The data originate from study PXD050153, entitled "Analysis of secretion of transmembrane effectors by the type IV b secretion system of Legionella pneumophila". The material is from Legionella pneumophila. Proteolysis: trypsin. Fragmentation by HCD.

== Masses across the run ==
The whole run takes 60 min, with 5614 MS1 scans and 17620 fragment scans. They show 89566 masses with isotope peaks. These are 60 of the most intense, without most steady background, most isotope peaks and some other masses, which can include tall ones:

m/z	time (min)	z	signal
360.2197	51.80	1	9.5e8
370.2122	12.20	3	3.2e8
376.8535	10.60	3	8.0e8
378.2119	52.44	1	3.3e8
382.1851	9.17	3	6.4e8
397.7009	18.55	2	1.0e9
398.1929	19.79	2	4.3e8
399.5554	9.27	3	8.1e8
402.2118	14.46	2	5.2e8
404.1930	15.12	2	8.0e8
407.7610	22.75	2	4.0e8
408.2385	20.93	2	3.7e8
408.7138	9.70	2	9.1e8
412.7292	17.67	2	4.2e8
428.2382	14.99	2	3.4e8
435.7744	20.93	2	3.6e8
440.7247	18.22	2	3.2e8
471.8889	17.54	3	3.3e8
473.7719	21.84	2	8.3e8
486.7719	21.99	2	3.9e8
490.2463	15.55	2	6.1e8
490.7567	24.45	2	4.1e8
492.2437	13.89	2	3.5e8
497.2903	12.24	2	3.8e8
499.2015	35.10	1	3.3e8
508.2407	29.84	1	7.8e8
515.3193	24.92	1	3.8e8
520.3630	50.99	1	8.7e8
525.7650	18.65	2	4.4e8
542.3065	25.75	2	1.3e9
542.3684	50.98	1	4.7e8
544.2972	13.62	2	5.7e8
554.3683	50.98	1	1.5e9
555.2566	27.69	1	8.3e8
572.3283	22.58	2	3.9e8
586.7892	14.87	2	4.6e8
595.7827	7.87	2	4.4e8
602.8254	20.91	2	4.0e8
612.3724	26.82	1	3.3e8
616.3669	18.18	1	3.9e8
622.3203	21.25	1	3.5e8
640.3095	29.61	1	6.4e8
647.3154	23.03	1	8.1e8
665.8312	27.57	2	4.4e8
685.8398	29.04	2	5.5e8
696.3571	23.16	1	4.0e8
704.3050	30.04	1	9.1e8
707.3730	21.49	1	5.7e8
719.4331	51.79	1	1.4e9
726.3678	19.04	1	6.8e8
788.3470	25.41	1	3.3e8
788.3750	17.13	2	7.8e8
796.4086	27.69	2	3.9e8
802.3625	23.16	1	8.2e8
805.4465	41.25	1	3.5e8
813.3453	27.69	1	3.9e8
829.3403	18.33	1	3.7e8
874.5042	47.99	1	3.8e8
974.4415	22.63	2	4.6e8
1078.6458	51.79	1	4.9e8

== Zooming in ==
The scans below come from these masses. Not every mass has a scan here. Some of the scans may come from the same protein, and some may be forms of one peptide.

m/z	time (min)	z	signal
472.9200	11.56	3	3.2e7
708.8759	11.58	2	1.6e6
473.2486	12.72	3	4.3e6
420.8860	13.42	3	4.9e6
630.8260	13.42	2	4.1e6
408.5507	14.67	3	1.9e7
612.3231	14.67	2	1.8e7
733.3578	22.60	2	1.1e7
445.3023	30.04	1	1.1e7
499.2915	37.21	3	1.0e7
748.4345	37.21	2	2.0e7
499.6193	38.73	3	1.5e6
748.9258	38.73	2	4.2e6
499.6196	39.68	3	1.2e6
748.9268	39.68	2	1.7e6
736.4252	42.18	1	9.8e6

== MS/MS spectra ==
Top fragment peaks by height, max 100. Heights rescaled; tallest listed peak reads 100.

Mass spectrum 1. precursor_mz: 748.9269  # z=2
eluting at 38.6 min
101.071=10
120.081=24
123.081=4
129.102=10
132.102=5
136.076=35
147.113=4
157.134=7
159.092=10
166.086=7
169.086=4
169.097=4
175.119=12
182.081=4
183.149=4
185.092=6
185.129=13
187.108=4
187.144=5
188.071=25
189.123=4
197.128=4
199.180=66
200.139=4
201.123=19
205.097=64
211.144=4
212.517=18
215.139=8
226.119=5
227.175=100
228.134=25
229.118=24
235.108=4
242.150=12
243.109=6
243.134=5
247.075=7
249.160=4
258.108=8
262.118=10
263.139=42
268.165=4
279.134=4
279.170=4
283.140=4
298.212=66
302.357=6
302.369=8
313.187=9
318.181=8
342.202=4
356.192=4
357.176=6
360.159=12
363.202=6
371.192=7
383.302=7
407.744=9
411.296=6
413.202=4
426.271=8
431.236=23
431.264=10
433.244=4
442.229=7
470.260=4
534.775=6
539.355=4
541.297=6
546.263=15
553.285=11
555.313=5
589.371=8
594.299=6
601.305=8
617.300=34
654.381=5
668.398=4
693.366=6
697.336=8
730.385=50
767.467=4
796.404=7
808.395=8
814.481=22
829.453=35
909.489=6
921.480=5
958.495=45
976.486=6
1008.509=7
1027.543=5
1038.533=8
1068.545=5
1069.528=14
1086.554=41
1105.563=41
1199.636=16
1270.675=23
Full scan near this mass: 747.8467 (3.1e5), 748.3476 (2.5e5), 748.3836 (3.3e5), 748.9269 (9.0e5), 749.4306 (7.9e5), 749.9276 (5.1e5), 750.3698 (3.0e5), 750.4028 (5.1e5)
Rank 1: ILALQEVIAN[+0.9840]QQR, 90%
Ion assignments: 175.119 y(1); 431.236 y(3); 546.263 y(4); 617.300 y(5); 730.385 y(6); 829.453 y(7); 958.495 y(8); 1086.554 y(9); 1199.636 y(10); 1270.675 y(11); 227.175 b(2); 298.212 b(3); 411.296 b(4); 539.355 b(5); 668.398 b(6); 767.467 b(7); 1068.545 y(9)-H2O; 1069.528 y(9)-NH3; 534.775 y(9)-H2O++; 199.180 a(2); 383.302 a(4); 157.134 internal-LA-CO; 185.129 internal-LA; 201.123 internal-EV-CO; 229.118 internal-EV; 242.150 internal-LQ; 258.108 internal-QE; 313.187 internal-ALQ; 342.202 internal-EVI; 357.176 internal-QEV; 371.192 internal-LQE; 426.271 internal-LALQ; 442.229 internal-ALQE; 470.260 internal-LQEV; 101.071 imm Q

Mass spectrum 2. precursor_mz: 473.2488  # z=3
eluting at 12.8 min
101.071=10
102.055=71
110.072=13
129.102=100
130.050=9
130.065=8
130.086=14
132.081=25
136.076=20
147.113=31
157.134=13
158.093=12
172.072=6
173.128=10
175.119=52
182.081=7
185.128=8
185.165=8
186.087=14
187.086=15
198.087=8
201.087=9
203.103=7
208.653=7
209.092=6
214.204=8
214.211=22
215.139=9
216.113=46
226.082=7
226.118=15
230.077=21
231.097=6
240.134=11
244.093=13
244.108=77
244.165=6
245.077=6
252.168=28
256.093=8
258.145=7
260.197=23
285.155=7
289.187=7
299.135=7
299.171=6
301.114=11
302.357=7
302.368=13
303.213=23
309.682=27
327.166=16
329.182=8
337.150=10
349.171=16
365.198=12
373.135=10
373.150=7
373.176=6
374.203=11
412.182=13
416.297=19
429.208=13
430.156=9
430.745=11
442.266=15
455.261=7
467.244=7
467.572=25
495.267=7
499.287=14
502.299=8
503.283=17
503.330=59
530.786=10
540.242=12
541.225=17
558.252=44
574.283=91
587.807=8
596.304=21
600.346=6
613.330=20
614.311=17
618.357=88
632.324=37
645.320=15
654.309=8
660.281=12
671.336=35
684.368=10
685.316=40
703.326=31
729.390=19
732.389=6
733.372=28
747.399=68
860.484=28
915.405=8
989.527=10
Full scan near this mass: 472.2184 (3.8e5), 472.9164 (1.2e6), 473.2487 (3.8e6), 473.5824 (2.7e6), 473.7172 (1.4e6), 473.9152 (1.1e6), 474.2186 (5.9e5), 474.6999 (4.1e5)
Rank 1: KDNAELQ[+0.9840]DSLKR, 99%
Ion assignments: 175.119 y(1); 303.213 y(2); 416.297 y(3); 208.653 y(3)++; 503.330 y(4); 252.168 y(4)++; 618.357 y(5); 309.682 y(5)++; 747.399 y(6); 374.203 y(6)++; 860.484 y(7); 430.745 y(7)++; 989.527 y(8); 495.267 y(8)++; 530.786 y(9)++; 587.807 y(10)++; 645.320 y(11)++; 429.208 b(4); 558.252 b(5); 671.336 b(6); 915.405 b(8); 158.093 y(1)-NH3; 600.346 y(5)-H2O; 729.390 y(6)-H2O; 365.198 y(6)-H2O++; 226.118 b(2)-H2O; 412.182 b(4)-NH3; 540.242 b(5)-H2O; 541.225 b(5)-NH3; 654.309 b(6)-NH3; 327.166 b(6)-H2O++; 467.244 precursor-H2O+++; 467.572 precursor-NH3+++; 301.114 internal-DNA; 430.156 internal-DNAE; 102.055 imm E

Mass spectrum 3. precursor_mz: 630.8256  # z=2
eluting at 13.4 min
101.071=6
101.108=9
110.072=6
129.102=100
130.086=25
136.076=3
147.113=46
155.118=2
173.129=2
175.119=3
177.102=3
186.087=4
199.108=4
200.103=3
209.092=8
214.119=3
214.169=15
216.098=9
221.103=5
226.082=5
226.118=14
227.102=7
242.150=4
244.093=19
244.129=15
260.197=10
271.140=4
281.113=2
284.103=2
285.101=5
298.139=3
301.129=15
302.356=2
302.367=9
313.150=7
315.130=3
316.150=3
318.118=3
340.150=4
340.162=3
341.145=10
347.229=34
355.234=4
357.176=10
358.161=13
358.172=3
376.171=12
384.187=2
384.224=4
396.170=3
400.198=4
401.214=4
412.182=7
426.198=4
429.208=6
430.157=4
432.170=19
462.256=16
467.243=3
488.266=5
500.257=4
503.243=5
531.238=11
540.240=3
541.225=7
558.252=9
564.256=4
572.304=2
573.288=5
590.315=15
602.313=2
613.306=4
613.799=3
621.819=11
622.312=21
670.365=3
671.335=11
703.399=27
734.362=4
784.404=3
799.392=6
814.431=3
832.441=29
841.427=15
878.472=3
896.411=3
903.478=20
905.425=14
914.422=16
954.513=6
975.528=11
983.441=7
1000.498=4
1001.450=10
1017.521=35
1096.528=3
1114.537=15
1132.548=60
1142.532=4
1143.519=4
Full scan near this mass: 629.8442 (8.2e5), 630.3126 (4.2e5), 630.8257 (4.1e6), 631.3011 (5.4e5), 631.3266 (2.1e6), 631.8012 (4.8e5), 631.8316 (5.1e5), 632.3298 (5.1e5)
Against scan 2, the neutral mass is about 157.09 Da lighter. Recurring here: scan 2's b(4), b(5) and b(6). Moved by the same mass: scan 2's y(6) to 590.315 (y(5) here), y(7) to 703.399 (y(6) here), y(8) to 832.441 (y(7) here).
Rank 1: KDNAELQDSLK, 99%
Ion assignments: 147.113 y(1); 260.197 y(2); 347.229 y(3); 462.256 y(4); 590.315 y(5); 703.399 y(6); 832.441 y(7); 903.478 y(8); 1017.521 y(9); 1132.548 y(10); 244.129 b(2); 358.172 b(3); 429.208 b(4); 558.252 b(5); 671.335 b(6); 799.392 b(7); 400.198 b(7)++; 914.422 b(8); 1001.450 b(9); 1114.537 b(10); 129.102 y(1)-H2O; 130.086 y(1)-NH3; 572.304 y(5)-H2O; 573.288 y(5)-NH3; 814.431 y(7)-H2O; 1000.498 y(9)-NH3; 500.257 y(9)-H2O++; 226.118 b(2)-H2O; 227.102 b(2)-NH3; 340.162 b(3)-H2O; 341.145 b(3)-NH3; 412.182 b(4)-NH3; 540.240 b(5)-H2O; 541.225 b(5)-NH3; 896.411 b(8)-H2O; 983.441 b(9)-H2O; 1096.528 b(10)-H2O; 101.108 a(1); 401.214 a(4); 621.819 precursor-H2O++; 622.312 precursor-NH3++; 186.087 internal-NA; 242.150 internal-LQ; 298.139 internal-DSL-H2O; 315.130 internal-NAE; 316.150 internal-DSL; 430.157 internal-DNAE; 101.071 imm Q
Likely co-fragmented peptide: NEIGNGLNQM[+15.9949]R/2 at m/z 631.30, with 175.119 y(1); 244.093 b(2); 357.176 b(3); 564.256 y(4); 734.362 y(6); 905.425 y(8)

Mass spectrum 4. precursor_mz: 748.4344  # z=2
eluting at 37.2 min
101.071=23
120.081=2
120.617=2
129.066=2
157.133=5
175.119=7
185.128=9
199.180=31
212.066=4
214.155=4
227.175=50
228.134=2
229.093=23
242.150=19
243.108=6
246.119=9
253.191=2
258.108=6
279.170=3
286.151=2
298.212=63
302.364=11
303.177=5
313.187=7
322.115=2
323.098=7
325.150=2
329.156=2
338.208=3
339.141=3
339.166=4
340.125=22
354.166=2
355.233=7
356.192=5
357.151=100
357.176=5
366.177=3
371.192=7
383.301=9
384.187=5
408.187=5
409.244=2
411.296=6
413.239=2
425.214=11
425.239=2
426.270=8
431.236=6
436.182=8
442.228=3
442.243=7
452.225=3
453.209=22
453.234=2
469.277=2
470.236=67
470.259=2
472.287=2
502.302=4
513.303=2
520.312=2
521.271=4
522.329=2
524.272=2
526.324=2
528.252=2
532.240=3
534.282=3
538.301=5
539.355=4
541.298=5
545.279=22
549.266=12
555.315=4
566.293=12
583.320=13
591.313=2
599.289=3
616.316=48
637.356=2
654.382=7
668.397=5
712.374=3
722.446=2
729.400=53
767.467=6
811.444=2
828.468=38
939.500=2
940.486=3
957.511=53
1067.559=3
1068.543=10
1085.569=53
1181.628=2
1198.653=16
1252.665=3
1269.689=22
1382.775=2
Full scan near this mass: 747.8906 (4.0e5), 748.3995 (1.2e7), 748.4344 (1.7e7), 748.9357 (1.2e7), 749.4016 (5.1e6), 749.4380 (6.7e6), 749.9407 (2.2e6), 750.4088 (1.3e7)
Compared with scan 1, the neutral mass is about 0.99 Da lighter. The peaks in common include scan 1's b(2), b(3), b(4), b(5), b(6), b(7), y(1) and y(3). Moved by the same mass: that scan's y(4) to 545.279, y(5) to 616.316, y(6) to 729.400, y(7) to 828.468, y(8) to 957.511.
Rank 1: ILALQEVIANQQR, 99%
Ion assignments: 175.119 y(1); 303.177 y(2); 431.236 y(3); 545.279 y(4); 616.316 y(5); 729.400 y(6); 828.468 y(7); 957.511 y(8); 1085.569 y(9); 1198.653 y(10); 1269.689 y(11); 1382.775 y(12); 227.175 b(2); 298.212 b(3); 411.296 b(4); 539.355 b(5); 668.397 b(6); 767.467 b(7); 286.151 y(2)-NH3; 528.252 y(4)-NH3; 599.289 y(5)-NH3; 712.374 y(6)-NH3; 811.444 y(7)-NH3; 939.500 y(8)-H2O; 940.486 y(8)-NH3; 1067.559 y(9)-H2O; 1068.543 y(9)-NH3; 534.282 y(9)-H2O++; 1181.628 y(10)-NH3; 591.313 y(10)-NH3++; 1252.665 y(11)-NH3; 522.329 b(5)-NH3; 199.180 a(2); 383.301 a(4); 157.133 internal-LA-CO; 185.128 internal-LA; 214.155 internal-LQ-CO; 242.150 internal-LQ; 243.108 internal-NQ; 258.108 internal-QE; 313.187 internal-ALQ; 339.166 internal-QEV-H2O; 357.176 internal-QEV; 371.192 internal-LQE; 413.239 internal-EVIA; 426.270 internal-LALQ; 442.228 internal-ALQE; 470.259 internal-LQEV; 101.071 imm Q

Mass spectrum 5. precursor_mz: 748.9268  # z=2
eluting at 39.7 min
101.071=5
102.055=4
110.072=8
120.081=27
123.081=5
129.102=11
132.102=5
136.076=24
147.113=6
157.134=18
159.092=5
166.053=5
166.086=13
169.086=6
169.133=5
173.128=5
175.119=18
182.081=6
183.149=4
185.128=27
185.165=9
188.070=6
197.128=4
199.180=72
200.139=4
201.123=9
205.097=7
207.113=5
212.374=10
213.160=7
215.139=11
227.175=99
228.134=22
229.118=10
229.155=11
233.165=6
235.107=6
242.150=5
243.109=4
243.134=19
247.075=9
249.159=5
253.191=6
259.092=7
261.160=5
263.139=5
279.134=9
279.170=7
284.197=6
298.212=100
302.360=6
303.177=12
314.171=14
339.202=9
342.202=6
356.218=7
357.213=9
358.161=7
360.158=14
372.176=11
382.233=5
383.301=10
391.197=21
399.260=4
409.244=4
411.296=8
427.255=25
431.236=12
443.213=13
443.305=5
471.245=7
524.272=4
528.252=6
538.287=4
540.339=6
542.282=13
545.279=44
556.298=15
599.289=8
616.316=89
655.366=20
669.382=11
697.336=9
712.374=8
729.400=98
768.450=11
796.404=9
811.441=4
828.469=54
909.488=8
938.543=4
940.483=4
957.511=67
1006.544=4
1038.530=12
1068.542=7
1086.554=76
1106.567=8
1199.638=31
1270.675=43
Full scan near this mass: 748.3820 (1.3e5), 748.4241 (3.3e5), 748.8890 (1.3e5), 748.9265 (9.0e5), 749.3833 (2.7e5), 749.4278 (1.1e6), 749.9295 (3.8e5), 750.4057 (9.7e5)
Same precursor as scan 1. A modification may sit on another residue here, which would move the fragments between the two sites. Recurring here: that scan's b(2), b(3), b(4), y(1), y(3), y(9), y(10) and y(11).
Rank 1: ILALQ[+0.9840]EVIANQQR, 99%
Ion assignments: 175.119 y(1); 303.177 y(2); 431.236 y(3); 545.279 y(4); 616.316 y(5); 729.400 y(6); 828.469 y(7); 957.511 y(8); 1086.554 y(9); 1199.638 y(10); 1270.675 y(11); 227.175 b(2); 298.212 b(3); 411.296 b(4); 540.339 b(5); 669.382 b(6); 768.450 b(7); 528.252 y(4)-NH3; 599.289 y(5)-NH3; 712.374 y(6)-NH3; 811.441 y(7)-NH3; 940.483 y(8)-NH3; 1068.542 y(9)-H2O; 199.180 a(2); 383.301 a(4); 157.134 internal-LA-CO; 185.128 internal-LA; 185.165 internal-VI-CO; 201.123 internal-EV-CO; 213.160 internal-VI; 215.139 internal-LQ[+0.9840]-CO; 229.118 internal-EV; 243.109 internal-NQ; 243.134 internal-LQ[+0.9840]; 259.092 internal-Q[+0.9840]E; 284.197 internal-VIA; 314.171 internal-ALQ[+0.9840]; 342.202 internal-EVI; 358.161 internal-Q[+0.9840]EV; 372.176 internal-LQ[+0.9840]E; 427.255 internal-LALQ[+0.9840]; 443.213 internal-ALQ[+0.9840]E; 471.245 internal-LQ[+0.9840]EV; 101.071 imm Q; 102.055 imm E

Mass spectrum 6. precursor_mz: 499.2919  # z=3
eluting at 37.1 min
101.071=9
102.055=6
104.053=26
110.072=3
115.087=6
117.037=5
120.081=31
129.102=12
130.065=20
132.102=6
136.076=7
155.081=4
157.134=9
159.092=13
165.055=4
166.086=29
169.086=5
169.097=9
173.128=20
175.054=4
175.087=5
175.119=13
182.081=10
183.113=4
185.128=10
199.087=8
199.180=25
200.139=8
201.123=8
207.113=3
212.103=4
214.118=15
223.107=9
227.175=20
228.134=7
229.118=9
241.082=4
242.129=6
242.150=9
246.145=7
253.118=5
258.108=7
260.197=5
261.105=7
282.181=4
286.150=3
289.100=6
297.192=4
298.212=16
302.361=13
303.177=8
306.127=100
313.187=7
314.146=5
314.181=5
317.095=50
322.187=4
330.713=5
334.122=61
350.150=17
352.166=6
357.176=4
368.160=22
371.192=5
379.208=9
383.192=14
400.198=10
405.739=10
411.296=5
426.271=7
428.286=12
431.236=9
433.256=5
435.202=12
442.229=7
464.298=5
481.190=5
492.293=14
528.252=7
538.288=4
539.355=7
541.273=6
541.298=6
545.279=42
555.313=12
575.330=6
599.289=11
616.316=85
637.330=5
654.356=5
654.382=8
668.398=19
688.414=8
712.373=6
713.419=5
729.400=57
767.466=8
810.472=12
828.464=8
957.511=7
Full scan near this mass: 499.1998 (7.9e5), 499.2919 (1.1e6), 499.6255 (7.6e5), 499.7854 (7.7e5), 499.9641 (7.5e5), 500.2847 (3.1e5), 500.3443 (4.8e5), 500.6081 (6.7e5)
The same neutral mass as scan 4, in a different charge state and at about the same time. Shared peaks include that scan's y(1), y(2), y(3), y(4), y(5), y(6), y(7) and y(8).
Rank 1: ILALQEVIANQQR, 99%
Ion assignments: 175.119 y(1); 303.177 y(2); 431.236 y(3); 545.279 y(4); 616.316 y(5); 729.400 y(6); 828.464 y(7); 957.511 y(8); 227.175 b(2); 298.212 b(3); 411.296 b(4); 539.355 b(5); 668.398 b(6); 767.466 b(7); 286.150 y(2)-NH3; 528.252 y(4)-NH3; 599.289 y(5)-NH3; 712.373 y(6)-NH3; 199.180 a(2); 313.187 internal-ALQ; 314.146 internal-ANQ; 357.176 internal-QEV; 371.192 internal-LQE; 426.271 internal-LALQ; 442.229 internal-ALQE; 101.071 imm Q; 102.055 imm E

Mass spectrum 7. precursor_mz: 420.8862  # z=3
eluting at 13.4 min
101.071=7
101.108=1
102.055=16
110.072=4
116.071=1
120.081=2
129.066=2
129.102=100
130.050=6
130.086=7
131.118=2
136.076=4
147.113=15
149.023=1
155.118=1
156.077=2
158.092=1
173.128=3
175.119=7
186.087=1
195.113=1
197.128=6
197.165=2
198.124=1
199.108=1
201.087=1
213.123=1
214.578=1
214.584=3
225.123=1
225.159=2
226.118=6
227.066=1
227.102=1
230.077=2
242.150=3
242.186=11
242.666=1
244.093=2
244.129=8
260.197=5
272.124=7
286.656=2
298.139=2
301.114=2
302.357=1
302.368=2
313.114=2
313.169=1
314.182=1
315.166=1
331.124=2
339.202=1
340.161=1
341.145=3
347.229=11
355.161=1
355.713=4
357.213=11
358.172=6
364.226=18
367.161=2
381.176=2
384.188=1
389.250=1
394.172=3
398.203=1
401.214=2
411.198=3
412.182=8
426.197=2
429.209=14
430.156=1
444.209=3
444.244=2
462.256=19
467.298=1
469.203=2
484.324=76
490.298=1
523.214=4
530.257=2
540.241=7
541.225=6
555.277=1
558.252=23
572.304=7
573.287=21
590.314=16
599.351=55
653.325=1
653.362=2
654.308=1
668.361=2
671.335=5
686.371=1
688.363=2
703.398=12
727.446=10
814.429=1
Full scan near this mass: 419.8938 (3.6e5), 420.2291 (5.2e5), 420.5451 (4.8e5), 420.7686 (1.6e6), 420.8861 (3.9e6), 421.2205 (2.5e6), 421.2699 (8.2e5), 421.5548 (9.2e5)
The same neutral mass as scan 3, at another charge and at about the same time. Shared peaks include that scan's b(5), b(6), y(1), y(2), y(3), y(4), y(5) and y(6).
Rank 1: KDNAELQDSLK, 99%
Ion assignments: 147.113 y(1); 260.197 y(2); 347.229 y(3); 462.256 y(4); 590.314 y(5); 703.398 y(6); 244.129 b(2); 358.172 b(3); 429.209 b(4); 558.252 b(5); 671.335 b(6); 129.102 y(1)-H2O; 130.086 y(1)-NH3; 242.186 y(2)-H2O; 444.244 y(4)-H2O; 572.304 y(5)-H2O; 573.287 y(5)-NH3; 286.656 y(5)-H2O++; 686.371 y(6)-NH3; 814.429 y(7)-H2O; 226.118 b(2)-H2O; 227.102 b(2)-NH3; 340.161 b(3)-H2O; 341.145 b(3)-NH3; 411.198 b(4)-H2O; 412.182 b(4)-NH3; 540.241 b(5)-H2O; 541.225 b(5)-NH3; 653.325 b(6)-H2O; 654.308 b(6)-NH3; 101.108 a(1); 401.214 a(4); 530.257 a(5); 301.114 internal-DNA; 313.114 internal-QDS-H2O; 331.124 internal-QDS; 430.156 internal-DNAE; 444.209 internal-LQDS; 101.071 imm Q; 102.055 imm E

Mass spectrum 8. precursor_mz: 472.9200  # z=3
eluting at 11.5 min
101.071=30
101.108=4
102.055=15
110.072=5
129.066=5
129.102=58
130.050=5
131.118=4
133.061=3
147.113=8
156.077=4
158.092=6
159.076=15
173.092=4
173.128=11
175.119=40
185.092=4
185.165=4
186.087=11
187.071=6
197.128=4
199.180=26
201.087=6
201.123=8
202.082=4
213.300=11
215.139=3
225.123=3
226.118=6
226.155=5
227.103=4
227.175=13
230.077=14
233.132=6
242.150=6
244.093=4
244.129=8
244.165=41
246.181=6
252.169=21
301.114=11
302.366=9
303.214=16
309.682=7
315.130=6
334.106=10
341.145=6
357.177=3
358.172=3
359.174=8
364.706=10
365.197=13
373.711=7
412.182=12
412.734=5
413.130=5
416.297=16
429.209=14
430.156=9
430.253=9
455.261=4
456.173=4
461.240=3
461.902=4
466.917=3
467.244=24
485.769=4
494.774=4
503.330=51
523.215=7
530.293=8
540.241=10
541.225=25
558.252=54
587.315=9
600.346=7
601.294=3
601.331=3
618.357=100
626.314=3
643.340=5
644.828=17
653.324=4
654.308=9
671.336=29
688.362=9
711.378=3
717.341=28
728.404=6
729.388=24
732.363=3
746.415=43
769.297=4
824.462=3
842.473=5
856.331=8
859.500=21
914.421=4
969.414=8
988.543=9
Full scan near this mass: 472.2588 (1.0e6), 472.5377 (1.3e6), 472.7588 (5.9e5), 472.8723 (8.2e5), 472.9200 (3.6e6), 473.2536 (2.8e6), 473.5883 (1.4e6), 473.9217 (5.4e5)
Against scan 2, this peptide measures about 0.99 Da lighter. Shared peaks include that scan's b(6), y(1), y(2), y(3), y(4), y(4)++, y(5) and y(5)++. Moved by the same mass, divided by the ion's charge: scan 2's b(8) to 914.421, y(6) to 746.415, y(6)++ to 373.711, y(7) to 859.500, y(7)++ to 430.253.
Rank 1: KDNAELQDSLKR, 99%
Ion assignments: 175.119 y(1); 303.214 y(2); 416.297 y(3); 503.330 y(4); 252.169 y(4)++; 618.357 y(5); 309.682 y(5)++; 746.415 y(6); 373.711 y(6)++; 859.500 y(7); 430.253 y(7)++; 988.543 y(8); 494.774 y(8)++; 530.293 y(9)++; 587.315 y(10)++; 644.828 y(11)++; 244.129 b(2); 358.172 b(3); 429.209 b(4); 558.252 b(5); 671.336 b(6); 914.421 b(8); 158.092 y(1)-NH3; 600.346 y(5)-H2O; 601.331 y(5)-NH3; 728.404 y(6)-H2O; 729.388 y(6)-NH3; 364.706 y(6)-H2O++; 365.197 y(6)-NH3++; 842.473 y(7)-NH3; 485.769 y(8)-H2O++; 226.118 b(2)-H2O; 227.103 b(2)-NH3; 341.145 b(3)-NH3; 412.182 b(4)-NH3; 540.241 b(5)-H2O; 541.225 b(5)-NH3; 653.324 b(6)-H2O; 654.308 b(6)-NH3; 101.108 a(1); 643.340 a(6); 466.917 precursor-H2O+++; 467.244 precursor-NH3+++; 173.092 internal-AE-CO; 173.128 internal-SL-CO; 186.087 internal-NA; 201.087 internal-AE; 201.123 internal-SL; 202.082 internal-DN-CO; 230.077 internal-DN; 242.150 internal-LQ; 244.093 internal-QD; 301.114 internal-DNA; 315.130 internal-NAE; 357.177 internal-LQD; 430.156 internal-DNAE; 101.071 imm Q; 102.055 imm E

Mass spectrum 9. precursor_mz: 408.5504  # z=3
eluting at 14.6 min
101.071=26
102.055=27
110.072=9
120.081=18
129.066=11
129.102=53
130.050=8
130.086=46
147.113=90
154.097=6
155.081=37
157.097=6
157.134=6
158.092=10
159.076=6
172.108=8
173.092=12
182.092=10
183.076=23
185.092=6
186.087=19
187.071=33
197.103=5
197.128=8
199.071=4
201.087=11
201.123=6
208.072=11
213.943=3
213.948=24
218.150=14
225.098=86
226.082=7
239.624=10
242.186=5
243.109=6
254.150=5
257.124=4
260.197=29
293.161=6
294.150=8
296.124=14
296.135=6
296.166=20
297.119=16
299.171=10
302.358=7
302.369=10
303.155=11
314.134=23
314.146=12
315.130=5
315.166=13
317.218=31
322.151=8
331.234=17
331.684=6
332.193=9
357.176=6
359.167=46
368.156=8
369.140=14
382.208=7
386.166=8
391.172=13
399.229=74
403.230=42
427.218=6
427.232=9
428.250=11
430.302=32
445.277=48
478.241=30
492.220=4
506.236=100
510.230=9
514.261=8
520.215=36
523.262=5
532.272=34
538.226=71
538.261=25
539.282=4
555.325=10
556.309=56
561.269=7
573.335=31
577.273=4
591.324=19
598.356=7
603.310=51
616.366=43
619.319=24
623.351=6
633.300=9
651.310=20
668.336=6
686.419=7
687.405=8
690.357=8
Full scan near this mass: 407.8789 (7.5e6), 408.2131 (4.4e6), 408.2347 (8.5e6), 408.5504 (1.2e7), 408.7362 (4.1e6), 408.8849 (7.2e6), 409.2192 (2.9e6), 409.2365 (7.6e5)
Rank 1: SHPSELQNALK, 99%
Ion assignments: 147.113 y(1); 260.197 y(2); 331.234 y(3); 445.277 y(4); 573.335 y(5); 686.419 y(6); 225.098 b(2); 322.151 b(3); 538.226 b(5); 651.310 b(6); 129.102 y(1)-H2O; 130.086 y(1)-NH3; 242.186 y(2)-H2O; 428.250 y(4)-NH3; 556.309 y(5)-NH3; 399.229 y(7)-H2O++; 391.172 b(4)-H2O; 520.215 b(5)-H2O; 633.300 b(6)-H2O; 197.103 a(2); 510.230 a(5); 296.124 internal-PSE-H2O; 299.171 internal-NAL; 314.134 internal-PSE; 314.146 internal-QNA; 427.218 internal-PSEL; 427.232 internal-LQNA; 101.071 imm Q; 102.055 imm E; 110.072 imm H
Likely co-fragmented peptide: QAGELGIK/2 at m/z 408.23, with 257.124 b(3); 317.218 y(3); 386.166 b(4); 430.302 y(4); 616.366 y(6); 687.405 y(7)

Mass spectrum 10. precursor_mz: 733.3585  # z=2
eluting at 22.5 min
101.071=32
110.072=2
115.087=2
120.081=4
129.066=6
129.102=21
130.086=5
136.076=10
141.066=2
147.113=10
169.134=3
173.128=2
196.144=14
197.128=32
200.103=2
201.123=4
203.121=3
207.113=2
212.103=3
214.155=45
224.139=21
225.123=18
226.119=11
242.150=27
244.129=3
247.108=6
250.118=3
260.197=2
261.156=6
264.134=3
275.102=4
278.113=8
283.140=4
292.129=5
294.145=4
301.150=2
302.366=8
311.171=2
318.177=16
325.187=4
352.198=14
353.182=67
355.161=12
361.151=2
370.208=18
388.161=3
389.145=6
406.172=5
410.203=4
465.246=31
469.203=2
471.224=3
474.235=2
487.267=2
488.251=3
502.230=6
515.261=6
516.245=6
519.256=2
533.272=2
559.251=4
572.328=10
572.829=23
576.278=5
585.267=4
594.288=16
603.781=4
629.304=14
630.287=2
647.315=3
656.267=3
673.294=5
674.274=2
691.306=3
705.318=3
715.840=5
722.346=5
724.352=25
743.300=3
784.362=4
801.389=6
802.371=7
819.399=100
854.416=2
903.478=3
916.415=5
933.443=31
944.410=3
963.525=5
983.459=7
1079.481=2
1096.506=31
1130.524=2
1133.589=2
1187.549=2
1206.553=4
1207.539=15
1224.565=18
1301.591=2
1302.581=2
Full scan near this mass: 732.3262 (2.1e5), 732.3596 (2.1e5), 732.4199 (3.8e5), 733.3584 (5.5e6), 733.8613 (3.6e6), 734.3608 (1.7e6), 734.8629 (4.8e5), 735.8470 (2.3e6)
Rank 1: QLQYNPQEFGNK, 99%
Ion assignments: 147.113 y(1); 261.156 y(2); 318.177 y(3); 465.246 y(4); 594.288 y(5); 722.346 y(6); 819.399 y(7); 410.203 y(7)++; 933.443 y(8); 1096.506 y(9); 1224.565 y(10); 242.150 b(2); 370.208 b(3); 533.272 b(4); 647.315 b(5); 129.102 y(1)-H2O; 130.086 y(1)-NH3; 244.129 y(2)-NH3; 301.150 y(3)-NH3; 576.278 y(5)-H2O; 705.318 y(6)-NH3; 801.389 y(7)-H2O; 802.371 y(7)-NH3; 916.415 y(8)-NH3; 1079.481 y(9)-NH3; 1206.553 y(10)-H2O; 1207.539 y(10)-NH3; 603.781 y(10)-H2O++; 224.139 b(2)-H2O; 225.123 b(2)-NH3; 352.198 b(3)-H2O; 353.182 b(3)-NH3; 515.261 b(4)-H2O; 516.245 b(4)-NH3; 629.304 b(5)-H2O; 630.287 b(5)-NH3; 854.416 b(7)-H2O; 983.459 b(8)-H2O; 1130.524 b(9)-H2O; 1187.549 b(10)-H2O; 1301.591 b(11)-H2O; 1302.581 b(11)-NH3; 101.071 a(1); 214.155 a(2); 724.352 precursor-H2O++; 212.103 internal-NP; 226.119 internal-PQ; 250.118 internal-YN-CO; 264.134 internal-QY-CO; 278.113 internal-YN; 292.129 internal-QY; 355.161 internal-PQE; 406.172 internal-QYN; 469.203 internal-NPQE; 502.230 internal-PQEF; 519.256 internal-LQYN; 559.251 internal-PQEFG; 673.294 internal-PQEFGN; 120.081 imm F; 136.076 imm Y

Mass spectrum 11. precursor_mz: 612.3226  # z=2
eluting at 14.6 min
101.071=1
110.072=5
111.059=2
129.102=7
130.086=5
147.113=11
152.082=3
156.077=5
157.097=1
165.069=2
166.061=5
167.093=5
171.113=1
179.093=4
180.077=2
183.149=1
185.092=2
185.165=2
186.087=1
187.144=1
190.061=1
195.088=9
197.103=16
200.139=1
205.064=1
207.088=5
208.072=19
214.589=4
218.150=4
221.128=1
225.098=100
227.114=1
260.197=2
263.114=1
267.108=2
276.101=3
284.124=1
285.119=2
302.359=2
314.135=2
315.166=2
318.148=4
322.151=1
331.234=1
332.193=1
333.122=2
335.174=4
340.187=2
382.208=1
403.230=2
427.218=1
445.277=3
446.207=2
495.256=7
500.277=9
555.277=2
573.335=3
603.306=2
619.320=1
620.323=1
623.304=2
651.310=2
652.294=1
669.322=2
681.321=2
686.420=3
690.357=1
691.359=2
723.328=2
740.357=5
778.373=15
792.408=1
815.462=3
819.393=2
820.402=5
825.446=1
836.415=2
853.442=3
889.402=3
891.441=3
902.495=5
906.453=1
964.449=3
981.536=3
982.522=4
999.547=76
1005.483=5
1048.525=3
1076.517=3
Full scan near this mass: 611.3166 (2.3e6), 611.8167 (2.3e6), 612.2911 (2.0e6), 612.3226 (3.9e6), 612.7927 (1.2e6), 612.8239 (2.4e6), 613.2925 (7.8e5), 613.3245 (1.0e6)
The same neutral mass as scan 9, at another charge and at about the same time. Shared peaks include scan 9's b(3), b(6), y(1), y(2), y(3), y(4), y(5) and y(6).
Rank 1: SHPSELQNALK, 99%
Ion assignments: 147.113 y(1); 260.197 y(2); 331.234 y(3); 445.277 y(4); 573.335 y(5); 686.420 y(6); 815.462 y(7); 902.495 y(8); 999.547 y(9); 500.277 y(9)++; 225.098 b(2); 322.151 b(3); 651.310 b(6); 964.449 b(9); 129.102 y(1)-H2O; 130.086 y(1)-NH3; 981.536 y(9)-H2O; 982.522 y(9)-NH3; 207.088 b(2)-H2O; 197.103 a(2); 157.097 internal-PS-CO; 185.092 internal-PS; 186.087 internal-NA; 314.135 internal-PSE; 427.218 internal-PSEL; 555.277 internal-PSELQ; 669.322 internal-PSELQN; 101.071 imm Q; 110.072 imm H

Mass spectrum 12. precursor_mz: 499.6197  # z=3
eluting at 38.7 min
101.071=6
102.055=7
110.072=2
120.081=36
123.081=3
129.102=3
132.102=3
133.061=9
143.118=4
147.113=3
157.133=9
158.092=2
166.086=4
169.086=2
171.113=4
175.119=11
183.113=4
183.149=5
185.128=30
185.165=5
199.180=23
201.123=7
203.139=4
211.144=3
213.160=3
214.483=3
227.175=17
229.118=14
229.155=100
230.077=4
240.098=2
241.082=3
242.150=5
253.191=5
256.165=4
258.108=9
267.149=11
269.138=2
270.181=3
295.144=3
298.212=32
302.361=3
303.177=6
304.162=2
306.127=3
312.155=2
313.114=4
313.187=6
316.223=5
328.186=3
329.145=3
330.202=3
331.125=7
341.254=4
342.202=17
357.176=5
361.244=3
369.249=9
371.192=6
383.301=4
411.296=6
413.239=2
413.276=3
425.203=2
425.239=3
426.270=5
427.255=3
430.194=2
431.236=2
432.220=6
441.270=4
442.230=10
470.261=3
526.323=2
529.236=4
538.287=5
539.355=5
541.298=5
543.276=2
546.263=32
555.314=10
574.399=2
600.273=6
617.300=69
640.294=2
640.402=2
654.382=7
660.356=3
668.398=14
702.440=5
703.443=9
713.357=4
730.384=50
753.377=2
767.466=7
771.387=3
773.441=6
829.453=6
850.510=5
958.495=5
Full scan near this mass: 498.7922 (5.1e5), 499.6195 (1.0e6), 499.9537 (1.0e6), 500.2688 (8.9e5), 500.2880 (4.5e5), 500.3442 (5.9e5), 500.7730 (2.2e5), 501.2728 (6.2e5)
The same neutral mass as scan 5, at another charge. A modification may sit on another residue here, which would move the fragments between the two sites. Shared peaks include scan 5's b(2), b(3), b(4), y(1) and y(2).
Rank 1: ILALQEVIANQ[+0.9840]QR, 55%; ILALQEVIANQQ[+0.9840]R, 40%
The fragments leave the site open.
Ion assignments (top candidate): 175.119 y(1); 303.177 y(2); 432.220 y(3); 546.263 y(4); 617.300 y(5); 730.384 y(6); 829.453 y(7); 958.495 y(8); 227.175 b(2); 298.212 b(3); 411.296 b(4); 539.355 b(5); 668.398 b(6); 767.466 b(7); 158.092 y(1)-NH3; 529.236 y(4)-NH3; 600.273 y(5)-NH3; 713.357 y(6)-NH3; 199.180 a(2); 383.301 a(4); 640.402 a(6); 313.187 internal-ALQ; 342.202 internal-EVI; 357.176 internal-QEV; 371.192 internal-LQE; 413.239 internal-EVIA; 426.270 internal-LALQ; 442.230 internal-ALQE; 470.261 internal-LQEV; 101.071 imm Q; 102.055 imm E

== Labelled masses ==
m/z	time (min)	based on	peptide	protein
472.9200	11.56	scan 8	KDNAELQDSLKR	Secreted endonuclease (Q9S4T4)
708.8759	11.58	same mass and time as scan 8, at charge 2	KDNAELQDSLKR	Secreted endonuclease (Q9S4T4)
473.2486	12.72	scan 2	KDNAELQ[+0.9840]DSLKR	Secreted endonuclease (Q9S4T4)
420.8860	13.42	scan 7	KDNAELQDSLK	Secreted endonuclease (Q9S4T4)
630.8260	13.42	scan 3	KDNAELQDSLK	Secreted endonuclease (Q9S4T4)
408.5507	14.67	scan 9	SHPSELQNALK	Secreted endonuclease (Q9S4T4)
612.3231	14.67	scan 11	SHPSELQNALK	Secreted endonuclease (Q9S4T4)
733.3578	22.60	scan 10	QLQYNPQEFGNK	Secreted endonuclease (Q9S4T4)
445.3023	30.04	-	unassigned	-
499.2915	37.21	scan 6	ILALQEVIANQQR	Secreted endonuclease (Q9S4T4)
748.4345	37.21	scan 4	ILALQEVIANQQR	Secreted endonuclease (Q9S4T4)
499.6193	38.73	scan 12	ILALQEVIANQ[+0.9840]QR (site uncertain)	Secreted endonuclease (Q9S4T4)
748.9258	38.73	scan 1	ILALQEVIAN[+0.9840]QQR	Secreted endonuclease (Q9S4T4)
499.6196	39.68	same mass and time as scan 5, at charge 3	ILALQ[+0.9840]EVIANQQR	Secreted endonuclease (Q9S4T4)
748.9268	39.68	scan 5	ILALQ[+0.9840]EVIANQQR	Secreted endonuclease (Q9S4T4)
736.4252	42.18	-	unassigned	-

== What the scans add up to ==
- Scans 1, 2, 3, 4, 5, 6, 7, 8, 9, 10, 11 and 12: 5 peptides of Secreted endonuclease (JBJ86_02265, Q9S4T4). These scans cover residues 28-38, 66-90 and 96-107 of its 127 residues.